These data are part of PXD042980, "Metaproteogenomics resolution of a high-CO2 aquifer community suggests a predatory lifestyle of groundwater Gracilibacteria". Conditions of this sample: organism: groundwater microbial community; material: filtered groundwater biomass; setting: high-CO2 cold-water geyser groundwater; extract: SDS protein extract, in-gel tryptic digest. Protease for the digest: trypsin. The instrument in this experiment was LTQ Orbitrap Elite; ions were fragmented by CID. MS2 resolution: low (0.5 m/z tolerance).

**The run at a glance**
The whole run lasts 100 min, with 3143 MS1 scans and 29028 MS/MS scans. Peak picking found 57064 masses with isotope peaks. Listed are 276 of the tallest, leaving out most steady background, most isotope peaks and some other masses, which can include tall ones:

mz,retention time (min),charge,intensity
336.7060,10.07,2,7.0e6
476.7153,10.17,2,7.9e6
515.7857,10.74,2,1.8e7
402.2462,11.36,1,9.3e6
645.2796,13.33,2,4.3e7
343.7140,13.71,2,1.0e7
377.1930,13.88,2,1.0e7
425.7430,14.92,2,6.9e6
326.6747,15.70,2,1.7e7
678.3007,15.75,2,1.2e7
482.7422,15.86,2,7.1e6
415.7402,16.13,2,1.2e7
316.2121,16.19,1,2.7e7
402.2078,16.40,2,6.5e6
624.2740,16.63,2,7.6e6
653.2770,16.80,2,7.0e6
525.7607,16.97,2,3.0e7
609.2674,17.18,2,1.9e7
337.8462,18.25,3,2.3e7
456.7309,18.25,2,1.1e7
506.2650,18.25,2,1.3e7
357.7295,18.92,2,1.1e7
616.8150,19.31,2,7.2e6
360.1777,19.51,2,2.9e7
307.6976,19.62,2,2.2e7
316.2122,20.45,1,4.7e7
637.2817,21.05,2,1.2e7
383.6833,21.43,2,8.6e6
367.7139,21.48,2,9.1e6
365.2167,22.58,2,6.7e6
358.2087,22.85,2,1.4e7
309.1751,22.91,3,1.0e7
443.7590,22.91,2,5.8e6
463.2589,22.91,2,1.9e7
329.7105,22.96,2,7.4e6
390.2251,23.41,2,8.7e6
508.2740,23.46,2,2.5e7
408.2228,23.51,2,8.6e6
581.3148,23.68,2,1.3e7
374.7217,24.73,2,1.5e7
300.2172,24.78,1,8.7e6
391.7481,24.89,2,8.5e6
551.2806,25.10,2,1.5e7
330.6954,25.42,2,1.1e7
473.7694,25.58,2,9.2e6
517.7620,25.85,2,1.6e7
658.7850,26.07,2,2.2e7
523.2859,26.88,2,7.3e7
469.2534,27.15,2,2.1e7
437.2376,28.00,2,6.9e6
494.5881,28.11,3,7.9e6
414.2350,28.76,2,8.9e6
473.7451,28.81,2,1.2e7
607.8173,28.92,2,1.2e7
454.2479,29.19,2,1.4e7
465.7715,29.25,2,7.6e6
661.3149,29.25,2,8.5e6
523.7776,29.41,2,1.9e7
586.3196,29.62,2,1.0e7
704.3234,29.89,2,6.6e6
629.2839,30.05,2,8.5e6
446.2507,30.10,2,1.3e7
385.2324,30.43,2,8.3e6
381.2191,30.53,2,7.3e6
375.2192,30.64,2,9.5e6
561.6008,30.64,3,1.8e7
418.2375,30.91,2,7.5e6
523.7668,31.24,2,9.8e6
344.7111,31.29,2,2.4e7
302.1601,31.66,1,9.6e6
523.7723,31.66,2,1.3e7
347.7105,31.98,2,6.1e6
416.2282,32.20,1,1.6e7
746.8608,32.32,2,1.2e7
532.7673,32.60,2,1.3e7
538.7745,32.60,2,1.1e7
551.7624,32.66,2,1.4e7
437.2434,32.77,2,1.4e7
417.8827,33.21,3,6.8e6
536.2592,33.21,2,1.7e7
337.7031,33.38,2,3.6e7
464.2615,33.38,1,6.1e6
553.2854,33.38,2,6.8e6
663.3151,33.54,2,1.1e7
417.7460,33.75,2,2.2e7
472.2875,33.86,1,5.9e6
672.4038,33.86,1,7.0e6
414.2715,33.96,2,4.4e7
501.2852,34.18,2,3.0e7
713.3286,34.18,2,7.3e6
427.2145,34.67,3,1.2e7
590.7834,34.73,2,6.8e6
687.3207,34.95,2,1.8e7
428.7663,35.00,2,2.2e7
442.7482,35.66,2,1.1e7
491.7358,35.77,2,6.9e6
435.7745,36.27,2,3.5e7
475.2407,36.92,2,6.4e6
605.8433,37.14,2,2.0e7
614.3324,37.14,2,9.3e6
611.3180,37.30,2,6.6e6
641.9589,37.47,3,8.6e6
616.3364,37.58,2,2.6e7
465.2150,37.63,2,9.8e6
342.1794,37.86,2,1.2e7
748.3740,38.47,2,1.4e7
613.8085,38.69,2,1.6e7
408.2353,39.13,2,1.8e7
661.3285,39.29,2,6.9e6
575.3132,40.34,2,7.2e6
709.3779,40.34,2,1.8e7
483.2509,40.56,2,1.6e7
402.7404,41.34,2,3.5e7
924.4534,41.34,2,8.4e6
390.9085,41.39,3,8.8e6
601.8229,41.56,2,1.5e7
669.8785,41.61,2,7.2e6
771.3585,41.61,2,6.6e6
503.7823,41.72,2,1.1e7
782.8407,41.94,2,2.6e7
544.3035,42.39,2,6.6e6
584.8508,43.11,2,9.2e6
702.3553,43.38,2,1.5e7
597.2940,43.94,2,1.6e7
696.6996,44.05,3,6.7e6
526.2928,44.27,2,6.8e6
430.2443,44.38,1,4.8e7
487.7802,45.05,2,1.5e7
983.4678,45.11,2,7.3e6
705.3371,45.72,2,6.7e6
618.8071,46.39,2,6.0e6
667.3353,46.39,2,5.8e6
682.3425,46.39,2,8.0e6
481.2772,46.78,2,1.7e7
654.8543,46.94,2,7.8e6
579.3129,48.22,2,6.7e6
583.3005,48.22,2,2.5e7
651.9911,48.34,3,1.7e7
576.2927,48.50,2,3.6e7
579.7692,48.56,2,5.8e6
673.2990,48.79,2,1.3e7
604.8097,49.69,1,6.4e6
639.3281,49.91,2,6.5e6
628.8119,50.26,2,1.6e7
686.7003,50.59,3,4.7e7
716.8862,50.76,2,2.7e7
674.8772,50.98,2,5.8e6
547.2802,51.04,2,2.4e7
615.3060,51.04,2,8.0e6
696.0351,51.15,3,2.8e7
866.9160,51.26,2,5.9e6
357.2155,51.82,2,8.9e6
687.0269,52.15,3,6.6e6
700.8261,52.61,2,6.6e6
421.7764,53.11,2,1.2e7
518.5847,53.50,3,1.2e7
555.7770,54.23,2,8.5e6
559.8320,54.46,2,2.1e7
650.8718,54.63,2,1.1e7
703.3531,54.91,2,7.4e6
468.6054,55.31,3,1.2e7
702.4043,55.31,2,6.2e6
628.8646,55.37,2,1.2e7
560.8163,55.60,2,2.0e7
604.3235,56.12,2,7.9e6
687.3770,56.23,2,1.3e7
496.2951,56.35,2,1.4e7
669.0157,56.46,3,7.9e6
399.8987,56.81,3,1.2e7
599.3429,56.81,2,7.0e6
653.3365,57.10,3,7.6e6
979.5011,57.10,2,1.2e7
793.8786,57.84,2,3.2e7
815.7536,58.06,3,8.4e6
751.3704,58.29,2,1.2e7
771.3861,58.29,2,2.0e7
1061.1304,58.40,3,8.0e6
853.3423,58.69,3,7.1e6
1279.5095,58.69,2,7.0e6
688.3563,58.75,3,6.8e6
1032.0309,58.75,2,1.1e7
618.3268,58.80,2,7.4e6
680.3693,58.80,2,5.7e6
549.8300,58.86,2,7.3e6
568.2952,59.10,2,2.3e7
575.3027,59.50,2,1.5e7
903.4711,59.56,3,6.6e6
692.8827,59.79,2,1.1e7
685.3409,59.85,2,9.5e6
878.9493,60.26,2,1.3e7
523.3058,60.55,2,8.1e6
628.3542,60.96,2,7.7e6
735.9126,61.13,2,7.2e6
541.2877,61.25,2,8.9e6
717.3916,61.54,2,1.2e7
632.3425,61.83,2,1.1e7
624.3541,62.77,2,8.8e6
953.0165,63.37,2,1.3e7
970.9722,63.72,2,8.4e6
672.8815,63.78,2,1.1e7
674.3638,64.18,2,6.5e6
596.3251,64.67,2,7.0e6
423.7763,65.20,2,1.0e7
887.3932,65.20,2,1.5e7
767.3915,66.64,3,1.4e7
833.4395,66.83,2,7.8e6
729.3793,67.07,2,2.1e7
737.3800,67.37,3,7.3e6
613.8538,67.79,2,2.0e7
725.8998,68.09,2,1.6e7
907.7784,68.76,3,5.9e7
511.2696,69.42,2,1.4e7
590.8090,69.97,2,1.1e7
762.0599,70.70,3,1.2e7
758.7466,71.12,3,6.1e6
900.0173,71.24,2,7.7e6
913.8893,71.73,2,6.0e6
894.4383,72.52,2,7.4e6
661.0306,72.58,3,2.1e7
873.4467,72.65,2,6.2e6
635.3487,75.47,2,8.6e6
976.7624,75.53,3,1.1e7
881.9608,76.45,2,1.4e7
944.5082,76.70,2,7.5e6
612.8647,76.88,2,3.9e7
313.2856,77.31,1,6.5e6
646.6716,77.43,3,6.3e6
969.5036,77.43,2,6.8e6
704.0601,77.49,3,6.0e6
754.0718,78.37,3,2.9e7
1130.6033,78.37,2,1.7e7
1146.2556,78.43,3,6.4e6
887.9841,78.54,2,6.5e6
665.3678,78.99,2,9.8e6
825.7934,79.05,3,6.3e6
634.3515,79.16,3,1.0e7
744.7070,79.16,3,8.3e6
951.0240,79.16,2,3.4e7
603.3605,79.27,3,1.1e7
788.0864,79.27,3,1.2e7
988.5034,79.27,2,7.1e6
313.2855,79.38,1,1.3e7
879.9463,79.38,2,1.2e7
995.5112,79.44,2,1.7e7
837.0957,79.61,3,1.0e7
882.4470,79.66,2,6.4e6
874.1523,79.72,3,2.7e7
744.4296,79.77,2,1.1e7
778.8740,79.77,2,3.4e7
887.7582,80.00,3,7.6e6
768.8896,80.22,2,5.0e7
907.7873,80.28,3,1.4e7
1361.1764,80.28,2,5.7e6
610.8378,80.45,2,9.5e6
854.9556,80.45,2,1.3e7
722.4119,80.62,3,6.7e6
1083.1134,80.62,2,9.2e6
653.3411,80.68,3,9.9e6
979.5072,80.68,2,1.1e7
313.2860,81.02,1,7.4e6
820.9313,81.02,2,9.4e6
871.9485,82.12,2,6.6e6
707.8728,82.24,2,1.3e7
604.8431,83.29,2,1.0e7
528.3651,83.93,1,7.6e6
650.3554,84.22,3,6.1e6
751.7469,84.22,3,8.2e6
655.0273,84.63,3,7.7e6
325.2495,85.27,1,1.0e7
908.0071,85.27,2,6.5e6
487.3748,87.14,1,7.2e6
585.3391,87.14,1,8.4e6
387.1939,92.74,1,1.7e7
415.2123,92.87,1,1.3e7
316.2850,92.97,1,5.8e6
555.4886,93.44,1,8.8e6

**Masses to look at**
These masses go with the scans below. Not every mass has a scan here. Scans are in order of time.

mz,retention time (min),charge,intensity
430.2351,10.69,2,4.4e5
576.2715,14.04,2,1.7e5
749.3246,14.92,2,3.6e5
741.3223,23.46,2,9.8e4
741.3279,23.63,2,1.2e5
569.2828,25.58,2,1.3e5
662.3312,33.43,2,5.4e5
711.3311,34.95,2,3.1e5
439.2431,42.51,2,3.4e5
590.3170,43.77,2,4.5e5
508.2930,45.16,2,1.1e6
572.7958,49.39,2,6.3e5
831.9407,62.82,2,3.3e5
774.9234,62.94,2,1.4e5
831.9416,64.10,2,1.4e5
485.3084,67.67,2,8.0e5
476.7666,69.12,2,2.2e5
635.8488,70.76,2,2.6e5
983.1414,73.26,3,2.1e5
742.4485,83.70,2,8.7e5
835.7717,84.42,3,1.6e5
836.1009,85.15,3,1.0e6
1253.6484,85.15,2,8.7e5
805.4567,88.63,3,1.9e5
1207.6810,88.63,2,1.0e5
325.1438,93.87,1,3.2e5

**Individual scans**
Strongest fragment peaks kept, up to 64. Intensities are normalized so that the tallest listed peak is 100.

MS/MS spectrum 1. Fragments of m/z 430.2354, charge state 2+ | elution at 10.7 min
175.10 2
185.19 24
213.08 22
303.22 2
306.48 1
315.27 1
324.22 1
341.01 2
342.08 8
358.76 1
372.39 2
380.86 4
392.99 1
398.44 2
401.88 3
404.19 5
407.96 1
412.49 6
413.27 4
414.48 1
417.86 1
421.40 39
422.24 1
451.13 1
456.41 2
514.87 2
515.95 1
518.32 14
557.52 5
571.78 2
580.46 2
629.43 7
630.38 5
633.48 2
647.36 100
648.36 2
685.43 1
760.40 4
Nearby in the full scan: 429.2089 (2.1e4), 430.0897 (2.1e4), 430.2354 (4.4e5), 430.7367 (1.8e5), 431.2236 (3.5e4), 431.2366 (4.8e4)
Match: VIENTQR 90%
Explained peaks: 185.19 is a2; 213.08 is b2; 342.08 is b3; 380.86 is y6^2; 404.19 is y3; 421.40 is precursor-18^2; 518.32 is y4; 629.43 is y5-18; 647.36 is y5; 648.36 is y5 iso1; 760.40 is y6

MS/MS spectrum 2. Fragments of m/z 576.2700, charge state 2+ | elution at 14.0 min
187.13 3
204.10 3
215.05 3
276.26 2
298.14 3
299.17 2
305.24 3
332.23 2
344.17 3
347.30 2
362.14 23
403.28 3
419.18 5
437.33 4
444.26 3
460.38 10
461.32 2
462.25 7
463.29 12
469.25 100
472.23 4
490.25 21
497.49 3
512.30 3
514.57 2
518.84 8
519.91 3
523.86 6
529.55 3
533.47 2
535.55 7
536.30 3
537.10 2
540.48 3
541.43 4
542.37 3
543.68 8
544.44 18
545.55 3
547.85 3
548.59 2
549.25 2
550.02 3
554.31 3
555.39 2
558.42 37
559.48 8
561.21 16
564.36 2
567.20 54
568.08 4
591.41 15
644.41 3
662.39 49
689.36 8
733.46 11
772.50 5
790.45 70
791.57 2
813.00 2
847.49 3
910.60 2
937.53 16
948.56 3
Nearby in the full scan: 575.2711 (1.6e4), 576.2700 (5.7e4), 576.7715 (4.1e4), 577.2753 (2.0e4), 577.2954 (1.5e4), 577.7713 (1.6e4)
Match: DVM(ox)GAAQTGTGK 99%
Explained peaks: 204.10 is y2; 215.05 is b2; 305.24 is y3; 362.14 is b3; 419.18 is b4; 460.38 is y10-18^2; 462.25 is a5; 463.29 is y5; 469.25 is y10^2; 472.23 is b5-18; 490.25 is b5; 518.84 is y11^2; 561.21 is b6; 567.20 is precursor-18^2; 591.41 is y6; 644.41 is y7-18; 662.39 is y7; 689.36 is b7; 733.46 is y8; 790.45 is y9; 791.57 is y9 iso1; 847.49 is b9; 937.53 is y10; 948.56 is b10

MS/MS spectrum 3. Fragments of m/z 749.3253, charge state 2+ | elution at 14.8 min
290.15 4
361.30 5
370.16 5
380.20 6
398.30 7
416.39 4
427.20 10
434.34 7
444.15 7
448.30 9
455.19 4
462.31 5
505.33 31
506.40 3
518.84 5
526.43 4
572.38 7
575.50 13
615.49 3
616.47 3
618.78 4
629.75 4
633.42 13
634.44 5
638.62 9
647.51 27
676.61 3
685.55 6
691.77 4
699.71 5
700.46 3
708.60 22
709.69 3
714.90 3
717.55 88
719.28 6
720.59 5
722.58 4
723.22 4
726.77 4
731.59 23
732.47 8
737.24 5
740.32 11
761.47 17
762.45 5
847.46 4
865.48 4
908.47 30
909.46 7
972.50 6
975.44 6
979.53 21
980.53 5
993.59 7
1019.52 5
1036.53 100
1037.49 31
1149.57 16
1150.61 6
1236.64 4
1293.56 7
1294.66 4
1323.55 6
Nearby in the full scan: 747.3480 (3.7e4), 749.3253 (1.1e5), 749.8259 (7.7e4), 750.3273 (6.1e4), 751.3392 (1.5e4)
Match: GM(ox)GSIGAM(ox)QQGSADR 98%
Explained peaks: 290.15 is y2; 361.30 is y3; 434.34 is a5; 448.30 is y4; 462.31 is b5; 505.33 is y5; 506.40 is y5 iso1; 518.84 is y10^2; 572.38 is b7-18; 575.50 is y11^2; 633.42 is y6; 634.44 is y6 iso1; 638.62 is y13-18^2; 647.51 is y13^2; 719.28 is b8-18; 737.24 is b8; 740.32 is precursor-18^2; 761.47 is y7; 762.45 is y7 iso1; 847.46 is b9-18; 865.48 is b9; 908.47 is y8; 909.46 is y8 iso1; 975.44 is b10-18; 979.53 is y9; 980.53 is y9 iso1; 993.59 is b10; 1019.52 is y10-17; 1036.53 is y10; 1037.49 is y10 iso1; 1149.57 is y11; 1150.61 is y11 iso1; 1236.64 is y12; 1323.55 is b14

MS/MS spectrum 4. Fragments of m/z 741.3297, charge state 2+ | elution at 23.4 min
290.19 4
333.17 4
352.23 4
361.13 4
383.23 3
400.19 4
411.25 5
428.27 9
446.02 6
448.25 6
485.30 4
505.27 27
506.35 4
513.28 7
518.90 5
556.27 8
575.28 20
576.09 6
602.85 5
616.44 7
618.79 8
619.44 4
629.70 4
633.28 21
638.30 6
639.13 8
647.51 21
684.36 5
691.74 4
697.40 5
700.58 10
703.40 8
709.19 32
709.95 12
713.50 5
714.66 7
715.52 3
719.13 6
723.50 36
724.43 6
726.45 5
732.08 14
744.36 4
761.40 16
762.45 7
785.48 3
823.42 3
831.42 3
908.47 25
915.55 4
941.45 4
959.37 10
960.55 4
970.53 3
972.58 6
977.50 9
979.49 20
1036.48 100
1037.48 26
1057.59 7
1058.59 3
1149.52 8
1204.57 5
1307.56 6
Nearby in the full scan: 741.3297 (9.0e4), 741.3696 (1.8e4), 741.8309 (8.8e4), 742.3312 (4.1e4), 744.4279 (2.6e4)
Compared with scan 3, this peptide measures about 15.99 Da lighter. Recurring here: that scan's y7, y8, y9, y10, y10^2, y11, y11^2 and y13^2. Moved by the same mass: scan 3's b10 to 977.50, b14 to 1307.56.
Match: GMGSIGAM(ox)QQGSADR 98%
Explained peaks: 290.19 is y2; 333.17 is b4; 361.13 is y3; 428.27 is b5-18; 448.25 is y4; 485.30 is b6-18; 505.27 is y5; 506.35 is y5 iso1; 518.90 is y10^2; 556.27 is b7-18; 575.28 is y11^2; 618.79 is y12^2; 633.28 is y6; 647.51 is y13^2; 703.40 is b8-18; 732.08 is precursor-18^2; 744.36 is y7-17; 761.40 is y7; 762.45 is y7 iso1; 831.42 is b9-18; 908.47 is y8; 959.37 is b10-18; 977.50 is b10; 979.49 is y9; 1036.48 is y10; 1037.48 is y10 iso1; 1149.52 is y11; 1307.56 is b14

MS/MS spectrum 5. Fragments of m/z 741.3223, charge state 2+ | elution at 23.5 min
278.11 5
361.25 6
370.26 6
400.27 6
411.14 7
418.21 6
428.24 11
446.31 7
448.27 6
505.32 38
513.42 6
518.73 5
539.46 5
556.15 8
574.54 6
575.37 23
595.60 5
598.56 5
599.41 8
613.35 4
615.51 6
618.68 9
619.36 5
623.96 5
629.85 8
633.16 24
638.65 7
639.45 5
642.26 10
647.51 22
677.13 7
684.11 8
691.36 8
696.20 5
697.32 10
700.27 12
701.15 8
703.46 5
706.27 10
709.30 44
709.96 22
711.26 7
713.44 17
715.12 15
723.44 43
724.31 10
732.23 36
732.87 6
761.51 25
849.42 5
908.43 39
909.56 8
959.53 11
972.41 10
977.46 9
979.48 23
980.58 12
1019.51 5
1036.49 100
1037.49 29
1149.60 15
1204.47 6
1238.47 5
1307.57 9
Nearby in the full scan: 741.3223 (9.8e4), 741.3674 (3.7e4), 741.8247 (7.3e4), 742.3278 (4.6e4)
The same precursor as scan 4 and at about the same time. The peaks in common include scan 4's y7, y8, y9, y10, y10^2, y11, y11^2 and y13^2.
Match: GMGSIGAM(ox)QQGSADR 90%
Explained peaks: 361.25 is y3; 418.21 is a5; 428.24 is b5-18; 446.31 is b5; 448.27 is y4; 505.32 is y5; 518.73 is y10^2; 575.37 is y11^2; 647.51 is y13^2; 703.46 is b8-18; 732.23 is precursor-18^2; 761.51 is y7; 849.42 is b9; 908.43 is y8; 909.56 is y8 iso1; 959.53 is b10-18; 977.46 is b10; 979.48 is y9; 980.58 is y9 iso1; 1019.51 is y10-17; 1036.49 is y10; 1037.49 is y10 iso1; 1149.60 is y11; 1307.57 is b14

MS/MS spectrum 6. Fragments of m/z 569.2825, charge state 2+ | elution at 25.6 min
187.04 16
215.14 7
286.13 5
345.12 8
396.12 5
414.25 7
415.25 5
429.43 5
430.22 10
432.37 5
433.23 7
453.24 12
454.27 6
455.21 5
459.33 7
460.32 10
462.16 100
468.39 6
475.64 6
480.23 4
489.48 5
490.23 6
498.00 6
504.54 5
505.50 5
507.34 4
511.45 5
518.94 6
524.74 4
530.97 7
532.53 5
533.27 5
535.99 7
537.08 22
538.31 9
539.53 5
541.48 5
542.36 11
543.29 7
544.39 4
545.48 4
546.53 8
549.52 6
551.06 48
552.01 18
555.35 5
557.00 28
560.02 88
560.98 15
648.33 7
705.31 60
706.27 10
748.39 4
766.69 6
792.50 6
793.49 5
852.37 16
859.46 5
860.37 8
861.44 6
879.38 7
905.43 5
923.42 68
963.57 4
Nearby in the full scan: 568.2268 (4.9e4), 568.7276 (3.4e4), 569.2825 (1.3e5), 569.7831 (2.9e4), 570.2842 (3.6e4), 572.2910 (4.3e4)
Match: TIAM(ox)GSTDGLR 99%
Explained peaks: 187.04 is a2; 215.14 is b2; 286.13 is b3; 345.12 is y3; 433.23 is b4; 453.24 is y9-18^2; 460.32 is y4; 462.16 is y9^2; 490.23 is b5; 560.02 is precursor-18^2; 648.33 is y6; 705.31 is y7; 706.27 is y7 iso1; 852.37 is y8; 905.43 is y9-18; 923.42 is y9; 963.57 is b10

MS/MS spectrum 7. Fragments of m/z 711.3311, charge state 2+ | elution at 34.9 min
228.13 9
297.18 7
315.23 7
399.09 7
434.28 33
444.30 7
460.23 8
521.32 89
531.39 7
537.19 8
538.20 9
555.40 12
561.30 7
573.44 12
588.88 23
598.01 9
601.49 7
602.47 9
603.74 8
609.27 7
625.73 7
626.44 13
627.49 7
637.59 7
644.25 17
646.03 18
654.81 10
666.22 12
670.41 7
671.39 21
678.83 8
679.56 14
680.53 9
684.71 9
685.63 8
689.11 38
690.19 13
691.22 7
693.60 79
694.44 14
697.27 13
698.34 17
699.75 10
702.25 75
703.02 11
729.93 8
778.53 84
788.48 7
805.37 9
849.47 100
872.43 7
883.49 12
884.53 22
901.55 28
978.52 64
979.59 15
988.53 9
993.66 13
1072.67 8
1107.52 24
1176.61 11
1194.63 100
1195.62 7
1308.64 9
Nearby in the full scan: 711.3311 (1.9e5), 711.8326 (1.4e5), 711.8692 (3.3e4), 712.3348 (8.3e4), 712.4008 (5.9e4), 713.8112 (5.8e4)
Match: INSEEAAWSSAEK 99%
Explained peaks: 228.13 is b2; 297.18 is b3-18; 315.23 is b3; 434.28 is y4; 444.30 is b4; 521.32 is y5; 555.40 is b5-18; 573.44 is b5; 598.01 is y11^2; 644.25 is b6; 646.03 is y12-18^2; 654.81 is y12^2; 697.27 is b7-18; 698.34 is b7-17; 702.25 is precursor-18^2; 778.53 is y7; 849.47 is y8; 883.49 is b8-18; 901.55 is b8; 978.52 is y9; 979.59 is y9 iso1; 988.53 is b9; 1107.52 is y10; 1176.61 is y11-18; 1194.63 is y11; 1195.62 is y11 iso1; 1308.64 is y12

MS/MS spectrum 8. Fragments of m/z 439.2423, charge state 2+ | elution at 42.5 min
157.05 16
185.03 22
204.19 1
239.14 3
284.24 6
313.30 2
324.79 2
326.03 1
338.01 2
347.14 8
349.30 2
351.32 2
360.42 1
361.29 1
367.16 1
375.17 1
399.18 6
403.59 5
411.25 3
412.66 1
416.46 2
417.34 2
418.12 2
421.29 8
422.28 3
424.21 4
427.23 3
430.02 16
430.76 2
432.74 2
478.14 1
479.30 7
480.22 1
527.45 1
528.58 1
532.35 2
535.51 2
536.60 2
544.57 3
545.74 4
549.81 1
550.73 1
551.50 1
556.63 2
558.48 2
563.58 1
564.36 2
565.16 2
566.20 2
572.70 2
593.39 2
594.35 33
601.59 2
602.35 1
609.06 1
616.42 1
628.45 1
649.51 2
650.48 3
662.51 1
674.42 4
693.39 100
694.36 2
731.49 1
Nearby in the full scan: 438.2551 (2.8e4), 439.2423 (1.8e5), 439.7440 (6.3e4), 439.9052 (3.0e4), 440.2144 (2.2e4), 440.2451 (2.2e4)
Match: ALVDGAFGK 98%
Explained peaks: 157.05 is a2; 185.03 is b2; 284.24 is b3; 351.32 is y3; 399.18 is b4; 430.02 is precursor-18^2; 479.30 is y5; 480.22 is y5 iso1; 594.35 is y6; 674.42 is b7; 693.39 is y7; 694.36 is y7 iso1

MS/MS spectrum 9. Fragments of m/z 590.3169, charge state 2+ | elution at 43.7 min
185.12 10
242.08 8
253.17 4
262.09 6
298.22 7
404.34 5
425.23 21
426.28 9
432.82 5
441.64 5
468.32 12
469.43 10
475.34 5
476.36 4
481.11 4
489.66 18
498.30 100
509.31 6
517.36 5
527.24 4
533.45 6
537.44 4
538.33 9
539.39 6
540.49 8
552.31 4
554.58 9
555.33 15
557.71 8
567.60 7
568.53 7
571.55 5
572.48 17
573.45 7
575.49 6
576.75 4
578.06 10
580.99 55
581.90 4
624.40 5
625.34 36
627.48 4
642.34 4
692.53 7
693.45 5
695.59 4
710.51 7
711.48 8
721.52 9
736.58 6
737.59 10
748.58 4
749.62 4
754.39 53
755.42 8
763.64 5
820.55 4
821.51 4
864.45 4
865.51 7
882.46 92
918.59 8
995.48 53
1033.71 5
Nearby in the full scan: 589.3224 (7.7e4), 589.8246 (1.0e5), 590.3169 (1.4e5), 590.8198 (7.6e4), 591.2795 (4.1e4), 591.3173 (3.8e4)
Match: ALIQESIYDK 99%
Explained peaks: 185.12 is b2; 262.09 is y2; 298.22 is b3; 425.23 is y3; 426.28 is b4; 498.30 is y8^2; 538.33 is y4; 555.33 is b5; 580.99 is precursor-18^2; 624.40 is b6-18; 625.34 is y5; 642.34 is b6; 737.59 is b7-18; 754.39 is y6; 864.45 is y7-18; 865.51 is y7-17; 882.46 is y7; 918.59 is b8; 995.48 is y8

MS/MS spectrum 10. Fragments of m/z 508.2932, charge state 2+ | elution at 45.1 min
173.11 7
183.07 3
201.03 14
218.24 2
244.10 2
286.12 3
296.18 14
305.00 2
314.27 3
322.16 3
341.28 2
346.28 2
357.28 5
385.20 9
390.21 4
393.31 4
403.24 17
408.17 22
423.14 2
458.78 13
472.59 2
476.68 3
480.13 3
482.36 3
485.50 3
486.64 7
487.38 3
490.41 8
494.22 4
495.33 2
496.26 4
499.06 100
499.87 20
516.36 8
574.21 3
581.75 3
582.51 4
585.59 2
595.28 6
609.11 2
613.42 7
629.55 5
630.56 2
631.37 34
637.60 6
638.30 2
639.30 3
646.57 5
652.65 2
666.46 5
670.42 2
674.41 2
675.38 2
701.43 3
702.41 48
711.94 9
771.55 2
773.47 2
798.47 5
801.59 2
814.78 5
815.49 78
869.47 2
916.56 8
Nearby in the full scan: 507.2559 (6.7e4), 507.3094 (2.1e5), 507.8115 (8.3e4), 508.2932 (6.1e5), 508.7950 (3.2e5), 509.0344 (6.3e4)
Match: VTLADLGQAK 99%
Explained peaks: 173.11 is a2; 183.07 is b2-18; 201.03 is b2; 218.24 is y2; 296.18 is b3-18; 314.27 is b3; 346.28 is y3; 357.28 is a4; 385.20 is b4; 403.24 is y4; 408.17 is y8^2; 458.78 is y9^2; 482.36 is b5-18; 499.06 is precursor-18^2; 516.36 is y5; 595.28 is b6-18; 631.37 is y6; 670.42 is b7; 702.41 is y7; 815.49 is y8; 869.47 is b9; 916.56 is y9

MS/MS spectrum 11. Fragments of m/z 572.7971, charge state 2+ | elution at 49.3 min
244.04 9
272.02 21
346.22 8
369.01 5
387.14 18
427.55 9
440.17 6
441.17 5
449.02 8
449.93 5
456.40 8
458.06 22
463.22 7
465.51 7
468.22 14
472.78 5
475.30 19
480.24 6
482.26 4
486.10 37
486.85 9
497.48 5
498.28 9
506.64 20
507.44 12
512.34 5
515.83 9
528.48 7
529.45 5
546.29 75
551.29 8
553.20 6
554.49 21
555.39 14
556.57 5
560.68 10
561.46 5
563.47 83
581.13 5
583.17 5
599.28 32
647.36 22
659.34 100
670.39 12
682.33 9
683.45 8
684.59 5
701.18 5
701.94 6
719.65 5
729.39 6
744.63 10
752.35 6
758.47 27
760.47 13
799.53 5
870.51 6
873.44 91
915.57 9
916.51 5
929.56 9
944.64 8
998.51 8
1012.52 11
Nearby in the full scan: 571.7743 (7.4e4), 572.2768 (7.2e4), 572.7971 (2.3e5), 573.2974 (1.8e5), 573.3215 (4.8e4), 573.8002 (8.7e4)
Match: DGVDVLAEAGAK 99%
Explained peaks: 244.04 is a3; 272.02 is b3; 346.22 is y4; 387.14 is b4; 468.22 is b5-18; 475.30 is y5; 486.10 is b5; 486.85 is y10^2; 546.29 is y6; 563.47 is precursor-18^2; 599.28 is b6; 659.34 is y7; 670.39 is b7; 758.47 is y8; 870.51 is b9; 873.44 is y9; 998.51 is b11; 1012.52 is y11-17

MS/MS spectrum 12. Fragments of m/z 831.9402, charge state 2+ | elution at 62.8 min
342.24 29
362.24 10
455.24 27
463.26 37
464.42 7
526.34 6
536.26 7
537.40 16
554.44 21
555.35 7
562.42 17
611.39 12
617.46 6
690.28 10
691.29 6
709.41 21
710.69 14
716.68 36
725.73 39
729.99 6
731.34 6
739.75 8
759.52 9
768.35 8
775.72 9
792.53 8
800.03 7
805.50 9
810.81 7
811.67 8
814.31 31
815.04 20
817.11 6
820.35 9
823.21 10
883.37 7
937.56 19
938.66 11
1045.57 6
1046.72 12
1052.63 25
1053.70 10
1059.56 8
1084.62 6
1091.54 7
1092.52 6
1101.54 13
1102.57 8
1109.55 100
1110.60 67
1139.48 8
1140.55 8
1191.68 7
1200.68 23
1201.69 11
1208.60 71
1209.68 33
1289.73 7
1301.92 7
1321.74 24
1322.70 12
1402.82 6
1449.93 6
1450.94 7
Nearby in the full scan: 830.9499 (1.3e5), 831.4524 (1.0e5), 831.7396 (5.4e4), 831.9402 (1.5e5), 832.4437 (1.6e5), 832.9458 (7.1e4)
Match: NVQIVGDDLFVTNTK 99%
Explained peaks: 342.24 is b3; 362.24 is y3; 455.24 is b4; 463.26 is y4; 464.42 is y4 iso1; 526.34 is a5; 536.26 is b5-18; 537.40 is b5-17; 554.44 is b5; 562.42 is y5; 611.39 is b6; 709.41 is y6; 725.73 is y13^2; 805.50 is y7-17; 823.21 is precursor-18^2; 937.56 is y8; 938.66 is y8 iso1; 1052.63 is y9; 1053.70 is y9 iso1; 1084.62 is b10-17; 1091.54 is y10-18; 1101.54 is b10; 1102.57 is b10 iso1; 1109.55 is y10; 1110.60 is y10 iso1; 1191.68 is y11-17; 1200.68 is b11; 1201.69 is b11 iso1; 1208.60 is y11; 1209.68 is y11 iso1; 1321.74 is y12; 1322.70 is y12 iso1; 1449.93 is y13

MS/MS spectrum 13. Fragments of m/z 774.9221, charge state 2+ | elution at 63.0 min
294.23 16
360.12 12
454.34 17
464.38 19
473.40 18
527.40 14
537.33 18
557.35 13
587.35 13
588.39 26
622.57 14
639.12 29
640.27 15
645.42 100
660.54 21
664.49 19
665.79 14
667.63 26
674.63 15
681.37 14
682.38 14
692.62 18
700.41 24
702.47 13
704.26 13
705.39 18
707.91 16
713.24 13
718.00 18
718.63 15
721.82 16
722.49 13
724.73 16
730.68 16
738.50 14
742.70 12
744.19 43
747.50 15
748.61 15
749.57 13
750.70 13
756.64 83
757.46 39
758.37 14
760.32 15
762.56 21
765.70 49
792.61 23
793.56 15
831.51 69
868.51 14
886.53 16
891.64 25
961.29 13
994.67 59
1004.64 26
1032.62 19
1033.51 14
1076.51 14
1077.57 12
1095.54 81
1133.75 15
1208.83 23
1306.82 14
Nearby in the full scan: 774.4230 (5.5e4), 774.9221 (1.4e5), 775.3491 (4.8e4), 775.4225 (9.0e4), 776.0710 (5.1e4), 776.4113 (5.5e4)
Match: SQAQELVQTVAVFK at M+1 80%; SQAQ(deam)ELVQTVAVFK 10%
Explained peaks, assuming the first: 294.23 is y2; 464.38 is y4; 664.49 is y6; 738.50 is b7-18; 756.64 is b7; 757.46 is b7 iso1; 765.70 is precursor-18^2; 792.61 is y7; 793.56 is y7 iso1; 891.64 is y8; 1004.64 is y9; 1133.75 is y10

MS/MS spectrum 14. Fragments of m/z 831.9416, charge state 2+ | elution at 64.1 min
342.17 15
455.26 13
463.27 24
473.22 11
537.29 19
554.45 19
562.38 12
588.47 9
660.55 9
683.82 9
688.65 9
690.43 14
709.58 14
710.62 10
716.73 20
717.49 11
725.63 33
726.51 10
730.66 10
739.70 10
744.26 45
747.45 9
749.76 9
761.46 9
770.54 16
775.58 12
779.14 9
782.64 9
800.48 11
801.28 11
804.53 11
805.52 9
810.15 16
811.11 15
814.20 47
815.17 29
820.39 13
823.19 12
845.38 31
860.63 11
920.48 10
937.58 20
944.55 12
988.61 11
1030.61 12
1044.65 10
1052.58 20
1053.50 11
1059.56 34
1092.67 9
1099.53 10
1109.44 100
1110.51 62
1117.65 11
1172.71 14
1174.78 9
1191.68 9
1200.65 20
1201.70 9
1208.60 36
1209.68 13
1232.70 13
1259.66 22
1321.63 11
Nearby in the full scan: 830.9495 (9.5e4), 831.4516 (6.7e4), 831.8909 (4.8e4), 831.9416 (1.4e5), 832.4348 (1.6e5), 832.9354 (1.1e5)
The same precursor as scan 12. Shared peaks include that scan's y4, y5, y8, y9, y10, y11, y12 and y13^2.
Match: NVQIVGDDLFVTNTK 99%
Explained peaks: 342.17 is b3; 455.26 is b4; 463.27 is y4; 537.29 is b5-17; 554.45 is b5; 562.38 is y5; 725.63 is y13^2; 823.19 is precursor-18^2; 920.48 is y8-17; 937.58 is y8; 1052.58 is y9; 1053.50 is y9 iso1; 1109.44 is y10; 1110.51 is y10 iso1; 1200.65 is b11; 1201.70 is b11 iso1; 1208.60 is y11; 1209.68 is y11 iso1; 1321.63 is y12

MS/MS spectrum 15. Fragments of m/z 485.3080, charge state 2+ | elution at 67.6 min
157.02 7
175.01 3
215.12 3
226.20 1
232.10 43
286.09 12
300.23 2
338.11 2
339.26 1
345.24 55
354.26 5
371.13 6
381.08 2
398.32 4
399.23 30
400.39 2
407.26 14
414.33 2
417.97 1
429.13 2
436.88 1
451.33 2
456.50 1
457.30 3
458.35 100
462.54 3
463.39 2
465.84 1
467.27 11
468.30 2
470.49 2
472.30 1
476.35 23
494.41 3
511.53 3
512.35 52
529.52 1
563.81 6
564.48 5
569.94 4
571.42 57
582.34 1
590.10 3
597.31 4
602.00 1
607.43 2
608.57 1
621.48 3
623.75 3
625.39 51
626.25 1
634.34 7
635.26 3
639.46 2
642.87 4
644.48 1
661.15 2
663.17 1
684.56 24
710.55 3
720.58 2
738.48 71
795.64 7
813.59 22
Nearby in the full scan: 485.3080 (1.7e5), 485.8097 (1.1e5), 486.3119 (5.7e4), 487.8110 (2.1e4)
Match: GVELILLGR 99%
Explained peaks: 157.02 is b2; 175.01 is y1; 215.12 is y2-17; 232.10 is y2; 286.09 is b3; 345.24 is y3; 399.23 is b4; 400.39 is b4 iso1; 407.26 is y7^2; 458.35 is y4; 476.35 is precursor-18^2; 494.41 is b5-18; 512.35 is b5; 571.42 is y5; 625.39 is b6; 626.25 is b6 iso1; 684.56 is y6; 710.55 is a7; 738.48 is b7; 813.59 is y7

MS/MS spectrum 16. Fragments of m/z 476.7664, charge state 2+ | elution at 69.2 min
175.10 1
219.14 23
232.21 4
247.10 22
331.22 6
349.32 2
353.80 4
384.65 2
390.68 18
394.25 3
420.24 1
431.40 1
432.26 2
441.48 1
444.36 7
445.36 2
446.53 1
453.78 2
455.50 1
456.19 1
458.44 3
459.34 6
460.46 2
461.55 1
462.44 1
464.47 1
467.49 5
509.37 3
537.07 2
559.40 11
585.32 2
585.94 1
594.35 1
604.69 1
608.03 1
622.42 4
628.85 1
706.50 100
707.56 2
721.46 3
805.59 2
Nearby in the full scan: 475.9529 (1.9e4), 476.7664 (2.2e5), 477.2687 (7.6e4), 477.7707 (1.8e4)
Match: FVFDLVGR 99%
Explained peaks: 219.14 is a2; 232.21 is y2; 247.10 is b2; 331.22 is y3; 353.80 is y6^2; 394.25 is b3; 444.36 is y4; 445.36 is y4 iso1; 509.37 is b4; 559.40 is y5; 622.42 is b5; 706.50 is y6; 707.56 is y6 iso1; 721.46 is b6

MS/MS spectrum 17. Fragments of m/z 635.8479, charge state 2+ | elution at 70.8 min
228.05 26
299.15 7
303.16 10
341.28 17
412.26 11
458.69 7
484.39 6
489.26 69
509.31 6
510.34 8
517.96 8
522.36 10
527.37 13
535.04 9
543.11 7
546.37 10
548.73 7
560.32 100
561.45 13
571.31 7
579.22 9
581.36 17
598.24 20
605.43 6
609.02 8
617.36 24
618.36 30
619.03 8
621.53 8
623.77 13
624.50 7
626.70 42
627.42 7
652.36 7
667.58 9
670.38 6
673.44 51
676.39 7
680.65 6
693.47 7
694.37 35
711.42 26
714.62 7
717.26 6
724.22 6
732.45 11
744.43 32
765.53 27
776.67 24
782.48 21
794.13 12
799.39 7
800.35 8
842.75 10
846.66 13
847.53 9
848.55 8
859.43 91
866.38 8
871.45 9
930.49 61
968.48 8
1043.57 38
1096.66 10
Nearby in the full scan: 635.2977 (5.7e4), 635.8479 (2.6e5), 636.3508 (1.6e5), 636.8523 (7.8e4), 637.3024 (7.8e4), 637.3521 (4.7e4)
Match: LNLADALAWQR 99%
Explained peaks: 228.05 is b2; 303.16 is y2; 341.28 is b3; 412.26 is b4; 489.26 is y3; 509.31 is b5-18; 510.34 is b5-17; 522.36 is y9^2; 527.37 is b5; 560.32 is y4; 561.45 is y4 iso1; 579.22 is y10^2; 581.36 is b6-17; 598.24 is b6; 626.70 is precursor-18^2; 673.44 is y5; 693.47 is b7-18; 694.37 is b7-17; 711.42 is b7; 744.43 is y6; 782.48 is b8; 859.43 is y7; 930.49 is y8; 968.48 is b9; 1043.57 is y9; 1096.66 is b10

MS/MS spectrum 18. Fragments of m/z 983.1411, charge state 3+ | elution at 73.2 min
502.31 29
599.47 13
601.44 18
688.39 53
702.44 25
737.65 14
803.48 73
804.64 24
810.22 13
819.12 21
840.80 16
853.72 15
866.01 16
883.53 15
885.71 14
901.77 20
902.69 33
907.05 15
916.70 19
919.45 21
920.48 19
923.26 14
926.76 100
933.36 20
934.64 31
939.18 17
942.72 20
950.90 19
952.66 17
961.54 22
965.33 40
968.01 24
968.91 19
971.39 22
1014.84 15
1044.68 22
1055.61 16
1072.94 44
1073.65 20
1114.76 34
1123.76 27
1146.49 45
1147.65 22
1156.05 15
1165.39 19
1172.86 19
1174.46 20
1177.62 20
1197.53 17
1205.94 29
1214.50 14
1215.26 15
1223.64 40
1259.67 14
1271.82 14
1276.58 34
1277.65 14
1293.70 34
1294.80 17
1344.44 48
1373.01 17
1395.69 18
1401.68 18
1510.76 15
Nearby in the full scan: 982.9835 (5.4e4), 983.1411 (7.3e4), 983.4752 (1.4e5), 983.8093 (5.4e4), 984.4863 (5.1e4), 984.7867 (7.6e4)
Match: GYTFVSHQQEVGTGYFDEVTTVIQGGK 99%
Explained peaks: 502.31 is y5; 601.44 is y6; 702.44 is y7; 803.48 is y8; 804.64 is y8 iso1; 819.12 is b15-18^2; 901.77 is b16^2; 902.69 is y9; 1072.94 is b19^2; 1114.76 is b20-18^2; 1123.76 is b20^2; 1146.49 is y11; 1147.65 is y11 iso1; 1177.62 is b10; 1223.64 is b22^2; 1276.58 is b11; 1277.65 is b11 iso1; 1293.70 is y12; 1294.80 is y12 iso1; 1344.44 is b24^2

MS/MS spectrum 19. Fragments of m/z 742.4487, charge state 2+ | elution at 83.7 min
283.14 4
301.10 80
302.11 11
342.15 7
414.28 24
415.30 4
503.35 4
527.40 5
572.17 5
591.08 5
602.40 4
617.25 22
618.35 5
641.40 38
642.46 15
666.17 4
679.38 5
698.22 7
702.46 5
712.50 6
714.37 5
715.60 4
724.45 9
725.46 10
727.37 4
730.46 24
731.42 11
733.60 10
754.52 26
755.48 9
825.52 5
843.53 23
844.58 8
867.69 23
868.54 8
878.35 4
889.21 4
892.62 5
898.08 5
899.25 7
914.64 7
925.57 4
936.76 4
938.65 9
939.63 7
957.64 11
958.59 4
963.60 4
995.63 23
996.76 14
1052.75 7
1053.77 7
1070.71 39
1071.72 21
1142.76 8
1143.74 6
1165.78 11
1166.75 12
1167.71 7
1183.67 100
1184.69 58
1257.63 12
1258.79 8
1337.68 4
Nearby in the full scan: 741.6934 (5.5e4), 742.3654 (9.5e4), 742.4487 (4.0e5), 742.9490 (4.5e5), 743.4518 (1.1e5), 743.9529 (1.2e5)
Match: ILDFGALINLLPGK 99%
Explained peaks: 283.14 is y3-18; 301.10 is y3; 342.15 is b3; 414.28 is y4; 415.30 is y4 iso1; 527.40 is y5; 617.25 is b6; 618.35 is b6 iso1; 641.40 is y6; 642.46 is y6 iso1; 702.46 is a7; 712.50 is b7-18; 730.46 is b7; 731.42 is b7 iso1; 733.60 is precursor-18^2; 754.52 is y7; 755.48 is y7 iso1; 825.52 is b8-18; 843.53 is b8; 844.58 is b8 iso1; 867.69 is y8; 868.54 is y8 iso1; 938.65 is y9; 957.64 is b9; 958.59 is b9 iso1; 995.63 is y10; 996.76 is y10 iso1; 1052.75 is b10-18; 1070.71 is b10; 1071.72 is b10 iso1; 1142.76 is y11; 1143.74 is y11 iso1; 1165.78 is b11-18; 1166.75 is b11-17; 1167.71 is b11-17 iso1; 1183.67 is b11; 1184.69 is b11 iso1; 1257.63 is y12; 1258.79 is y12 iso1; 1337.68 is b13

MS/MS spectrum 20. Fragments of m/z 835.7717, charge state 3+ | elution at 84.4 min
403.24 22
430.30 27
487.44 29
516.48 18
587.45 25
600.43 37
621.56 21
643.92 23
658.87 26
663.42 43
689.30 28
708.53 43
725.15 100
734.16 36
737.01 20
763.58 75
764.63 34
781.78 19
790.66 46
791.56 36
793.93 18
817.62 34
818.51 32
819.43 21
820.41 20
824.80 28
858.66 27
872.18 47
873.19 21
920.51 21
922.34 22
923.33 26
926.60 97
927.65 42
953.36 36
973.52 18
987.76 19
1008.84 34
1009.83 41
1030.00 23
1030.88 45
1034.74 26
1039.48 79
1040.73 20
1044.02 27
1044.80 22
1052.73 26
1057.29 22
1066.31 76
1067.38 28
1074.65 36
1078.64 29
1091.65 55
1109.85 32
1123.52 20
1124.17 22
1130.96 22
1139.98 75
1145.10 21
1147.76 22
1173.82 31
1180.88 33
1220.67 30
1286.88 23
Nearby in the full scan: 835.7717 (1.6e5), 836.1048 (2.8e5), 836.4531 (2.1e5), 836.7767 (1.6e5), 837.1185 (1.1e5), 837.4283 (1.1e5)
Match: NLFAGNGYAGLSETALYYIGGIIK 90%
Explained peaks: 430.30 is y4; 487.44 is y5; 600.43 is y6; 725.15 is b15-18^2; 734.16 is b15^2; 763.58 is y7; 764.63 is y7 iso1; 790.66 is b16^2; 872.18 is b17^2; 926.60 is y8; 927.65 is y8 iso1; 953.36 is b18^2; 1009.83 is b19^2; 1030.88 is y20^2; 1039.48 is y9; 1066.31 is y21^2; 1078.64 is b11; 1123.52 is b22^2; 1139.98 is y22^2

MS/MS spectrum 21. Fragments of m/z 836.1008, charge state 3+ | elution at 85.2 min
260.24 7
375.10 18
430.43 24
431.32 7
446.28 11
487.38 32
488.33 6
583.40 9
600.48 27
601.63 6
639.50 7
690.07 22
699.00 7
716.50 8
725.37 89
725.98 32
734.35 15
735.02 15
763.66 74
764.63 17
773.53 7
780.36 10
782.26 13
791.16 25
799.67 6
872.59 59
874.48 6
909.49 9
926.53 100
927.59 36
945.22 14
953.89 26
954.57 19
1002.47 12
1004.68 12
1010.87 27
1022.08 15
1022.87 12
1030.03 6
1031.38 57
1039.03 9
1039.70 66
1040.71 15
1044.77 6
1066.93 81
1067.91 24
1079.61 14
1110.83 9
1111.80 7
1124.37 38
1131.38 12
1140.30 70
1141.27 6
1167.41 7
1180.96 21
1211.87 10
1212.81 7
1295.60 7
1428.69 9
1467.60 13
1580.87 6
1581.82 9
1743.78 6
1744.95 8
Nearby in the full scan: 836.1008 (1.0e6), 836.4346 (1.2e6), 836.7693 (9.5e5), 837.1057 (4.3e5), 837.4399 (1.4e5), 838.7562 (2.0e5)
Compared with scan 20, the neutral mass is about 0.99 Da heavier. Shared peaks include that scan's b17^2, y4, y5, y6, y7, y8, y9 and y22^2.
Match: NLFAGN(deam)GYAGLSETALYYIGGIIK 90%
Explained peaks: 260.24 is y2; 375.10 is b3; 430.43 is y4; 431.32 is y4 iso1; 446.28 is b4; 487.38 is y5; 488.33 is y5 iso1; 583.40 is y6-17; 600.48 is y6; 601.63 is y6 iso1; 639.50 is b13-18^2; 690.07 is b14-18^2; 699.00 is b14^2; 725.37 is b15-18^2; 734.35 is b15^2; 763.66 is y7; 764.63 is y7 iso1; 782.26 is b16-18^2; 799.67 is y15^2; 872.59 is b17^2; 909.49 is b9; 926.53 is y8; 927.59 is y8 iso1; 945.22 is y18^2 or b18-18^2; 953.89 is b18^2; 1002.47 is y19^2; 1010.87 is b19^2; 1022.08 is y20-18^2; 1030.03 is b20-18^2; 1031.38 is y20^2; 1039.03 is b20^2; 1039.70 is y9; 1040.71 is y9 iso1; 1066.93 is y21^2; 1079.61 is b11; 1110.83 is y10; 1111.80 is y10 iso1; 1124.37 is b22^2; 1131.38 is y22-18^2; 1140.30 is y22^2; 1180.96 is b23^2; 1211.87 is y11; 1212.81 is y11 iso1; 1295.60 is b13; 1467.60 is b15; 1580.87 is b16; 1743.78 is b17

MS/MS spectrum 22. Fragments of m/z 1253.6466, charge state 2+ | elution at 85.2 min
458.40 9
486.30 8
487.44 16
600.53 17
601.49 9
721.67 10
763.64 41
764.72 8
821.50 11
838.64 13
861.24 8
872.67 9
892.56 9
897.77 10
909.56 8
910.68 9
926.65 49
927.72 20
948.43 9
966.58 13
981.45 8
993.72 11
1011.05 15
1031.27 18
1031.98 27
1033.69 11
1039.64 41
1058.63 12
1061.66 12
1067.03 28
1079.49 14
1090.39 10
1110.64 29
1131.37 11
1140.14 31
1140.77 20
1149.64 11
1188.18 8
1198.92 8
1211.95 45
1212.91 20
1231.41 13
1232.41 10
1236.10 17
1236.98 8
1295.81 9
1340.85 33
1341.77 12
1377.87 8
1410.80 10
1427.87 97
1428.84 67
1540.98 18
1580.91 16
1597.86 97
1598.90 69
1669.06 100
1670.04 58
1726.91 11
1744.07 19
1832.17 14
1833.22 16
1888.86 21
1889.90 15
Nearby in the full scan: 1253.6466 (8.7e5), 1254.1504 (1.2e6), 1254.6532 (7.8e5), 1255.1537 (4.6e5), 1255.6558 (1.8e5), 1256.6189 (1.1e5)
The same neutral mass as scan 21, at another charge and at about the same time. The peaks in common include that scan's y7, y8, y9, y10, y11, y20^2, y21^2 and y22^2.
Match: NLFAGN(deam)GYAGLSETALYYIGGIIK 90%
Explained peaks: 486.30 is b5-17; 487.44 is y5; 600.53 is y6; 763.64 is y7; 764.72 is y7 iso1; 821.50 is b8-17; 838.64 is b8; 892.56 is b9-17; 909.56 is b9; 926.65 is y8; 927.72 is y8 iso1; 948.43 is b10-18; 966.58 is b10; 1031.27 is y20^2; 1039.64 is y9; 1061.66 is b11-18; 1067.03 is y21^2; 1079.49 is b11; 1110.64 is y10; 1131.37 is y22-18^2; 1140.14 is y22^2; 1149.64 is b12-17; 1211.95 is y11; 1212.91 is y11 iso1; 1295.81 is b13; 1340.85 is y12; 1341.77 is y12 iso1; 1410.80 is y13-17; 1427.87 is y13; 1428.84 is y13 iso1; 1540.98 is y14; 1580.91 is b16; 1597.86 is y15; 1598.90 is y15 iso1; 1669.06 is y16; 1670.04 is y16 iso1; 1726.91 is b17-17; 1744.07 is b17; 1832.17 is y17; 1833.22 is y17 iso1; 1888.86 is b18-18 or y18

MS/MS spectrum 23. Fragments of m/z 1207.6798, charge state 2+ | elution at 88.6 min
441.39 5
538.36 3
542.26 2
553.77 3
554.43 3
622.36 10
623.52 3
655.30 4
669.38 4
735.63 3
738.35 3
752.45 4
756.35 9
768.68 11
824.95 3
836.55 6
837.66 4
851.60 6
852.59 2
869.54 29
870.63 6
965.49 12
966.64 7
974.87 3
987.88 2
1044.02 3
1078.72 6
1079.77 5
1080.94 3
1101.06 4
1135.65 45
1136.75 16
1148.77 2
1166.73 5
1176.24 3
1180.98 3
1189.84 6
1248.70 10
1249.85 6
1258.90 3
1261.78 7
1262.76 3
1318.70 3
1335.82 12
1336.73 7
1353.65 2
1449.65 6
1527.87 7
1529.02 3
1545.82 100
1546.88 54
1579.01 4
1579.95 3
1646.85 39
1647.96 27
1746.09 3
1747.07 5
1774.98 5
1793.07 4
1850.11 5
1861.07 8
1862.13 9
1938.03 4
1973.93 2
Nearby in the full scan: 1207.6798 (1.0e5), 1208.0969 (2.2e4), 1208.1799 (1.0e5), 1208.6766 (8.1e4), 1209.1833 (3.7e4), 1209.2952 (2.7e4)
Match: DVLLLDVTPLSLGVETLGGVFTR 99%
Explained peaks: 441.39 is b4; 554.43 is b5; 669.38 is b6; 768.68 is b7; 851.60 is b8-18; 852.59 is b8-18 iso1; 869.54 is b8; 870.63 is b8 iso1; 1078.72 is y10; 1135.65 is y11; 1136.75 is y11 iso1; 1148.77 is b11-18; 1166.73 is b11; 1248.70 is y12; 1249.85 is y12 iso1; 1261.78 is b12-18; 1262.76 is b12-18 iso1; 1335.82 is y13; 1527.87 is y15-18; 1545.82 is y15; 1546.88 is y15 iso1; 1646.85 is y16; 1746.09 is y17; 1861.07 is y18; 1862.13 is y18 iso1

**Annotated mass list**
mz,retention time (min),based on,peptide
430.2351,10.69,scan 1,VIENTQR
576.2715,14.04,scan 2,DVM(ox)GAAQTGTGK
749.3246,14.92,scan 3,GM(ox)GSIGAM(ox)QQGSADR
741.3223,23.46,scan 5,GMGSIGAM(ox)QQGSADR
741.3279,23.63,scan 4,GMGSIGAM(ox)QQGSADR
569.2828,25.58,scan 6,TIAM(ox)GSTDGLR
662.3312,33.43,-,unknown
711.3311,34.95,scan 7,INSEEAAWSSAEK
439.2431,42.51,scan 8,ALVDGAFGK
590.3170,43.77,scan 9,ALIQESIYDK
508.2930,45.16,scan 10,VTLADLGQAK
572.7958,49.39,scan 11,DGVDVLAEAGAK
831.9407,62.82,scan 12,NVQIVGDDLFVTNTK
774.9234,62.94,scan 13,SQAQELVQTVAVFK at M+1 (uncertain)
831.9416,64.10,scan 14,NVQIVGDDLFVTNTK
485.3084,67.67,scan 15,GVELILLGR
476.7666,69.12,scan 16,FVFDLVGR
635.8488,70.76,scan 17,LNLADALAWQR
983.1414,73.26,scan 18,GYTFVSHQQEVGTGYFDEVTTVIQGGK
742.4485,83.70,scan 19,ILDFGALINLLPGK
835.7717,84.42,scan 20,NLFAGNGYAGLSETALYYIGGIIK
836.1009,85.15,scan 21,NLFAGN(deam)GYAGLSETALYYIGGIIK
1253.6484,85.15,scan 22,NLFAGN(deam)GYAGLSETALYYIGGIIK
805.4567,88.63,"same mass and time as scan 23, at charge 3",DVLLLDVTPLSLGVETLGGVFTR
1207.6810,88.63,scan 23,DVLLLDVTPLSLGVETLGGVFTR
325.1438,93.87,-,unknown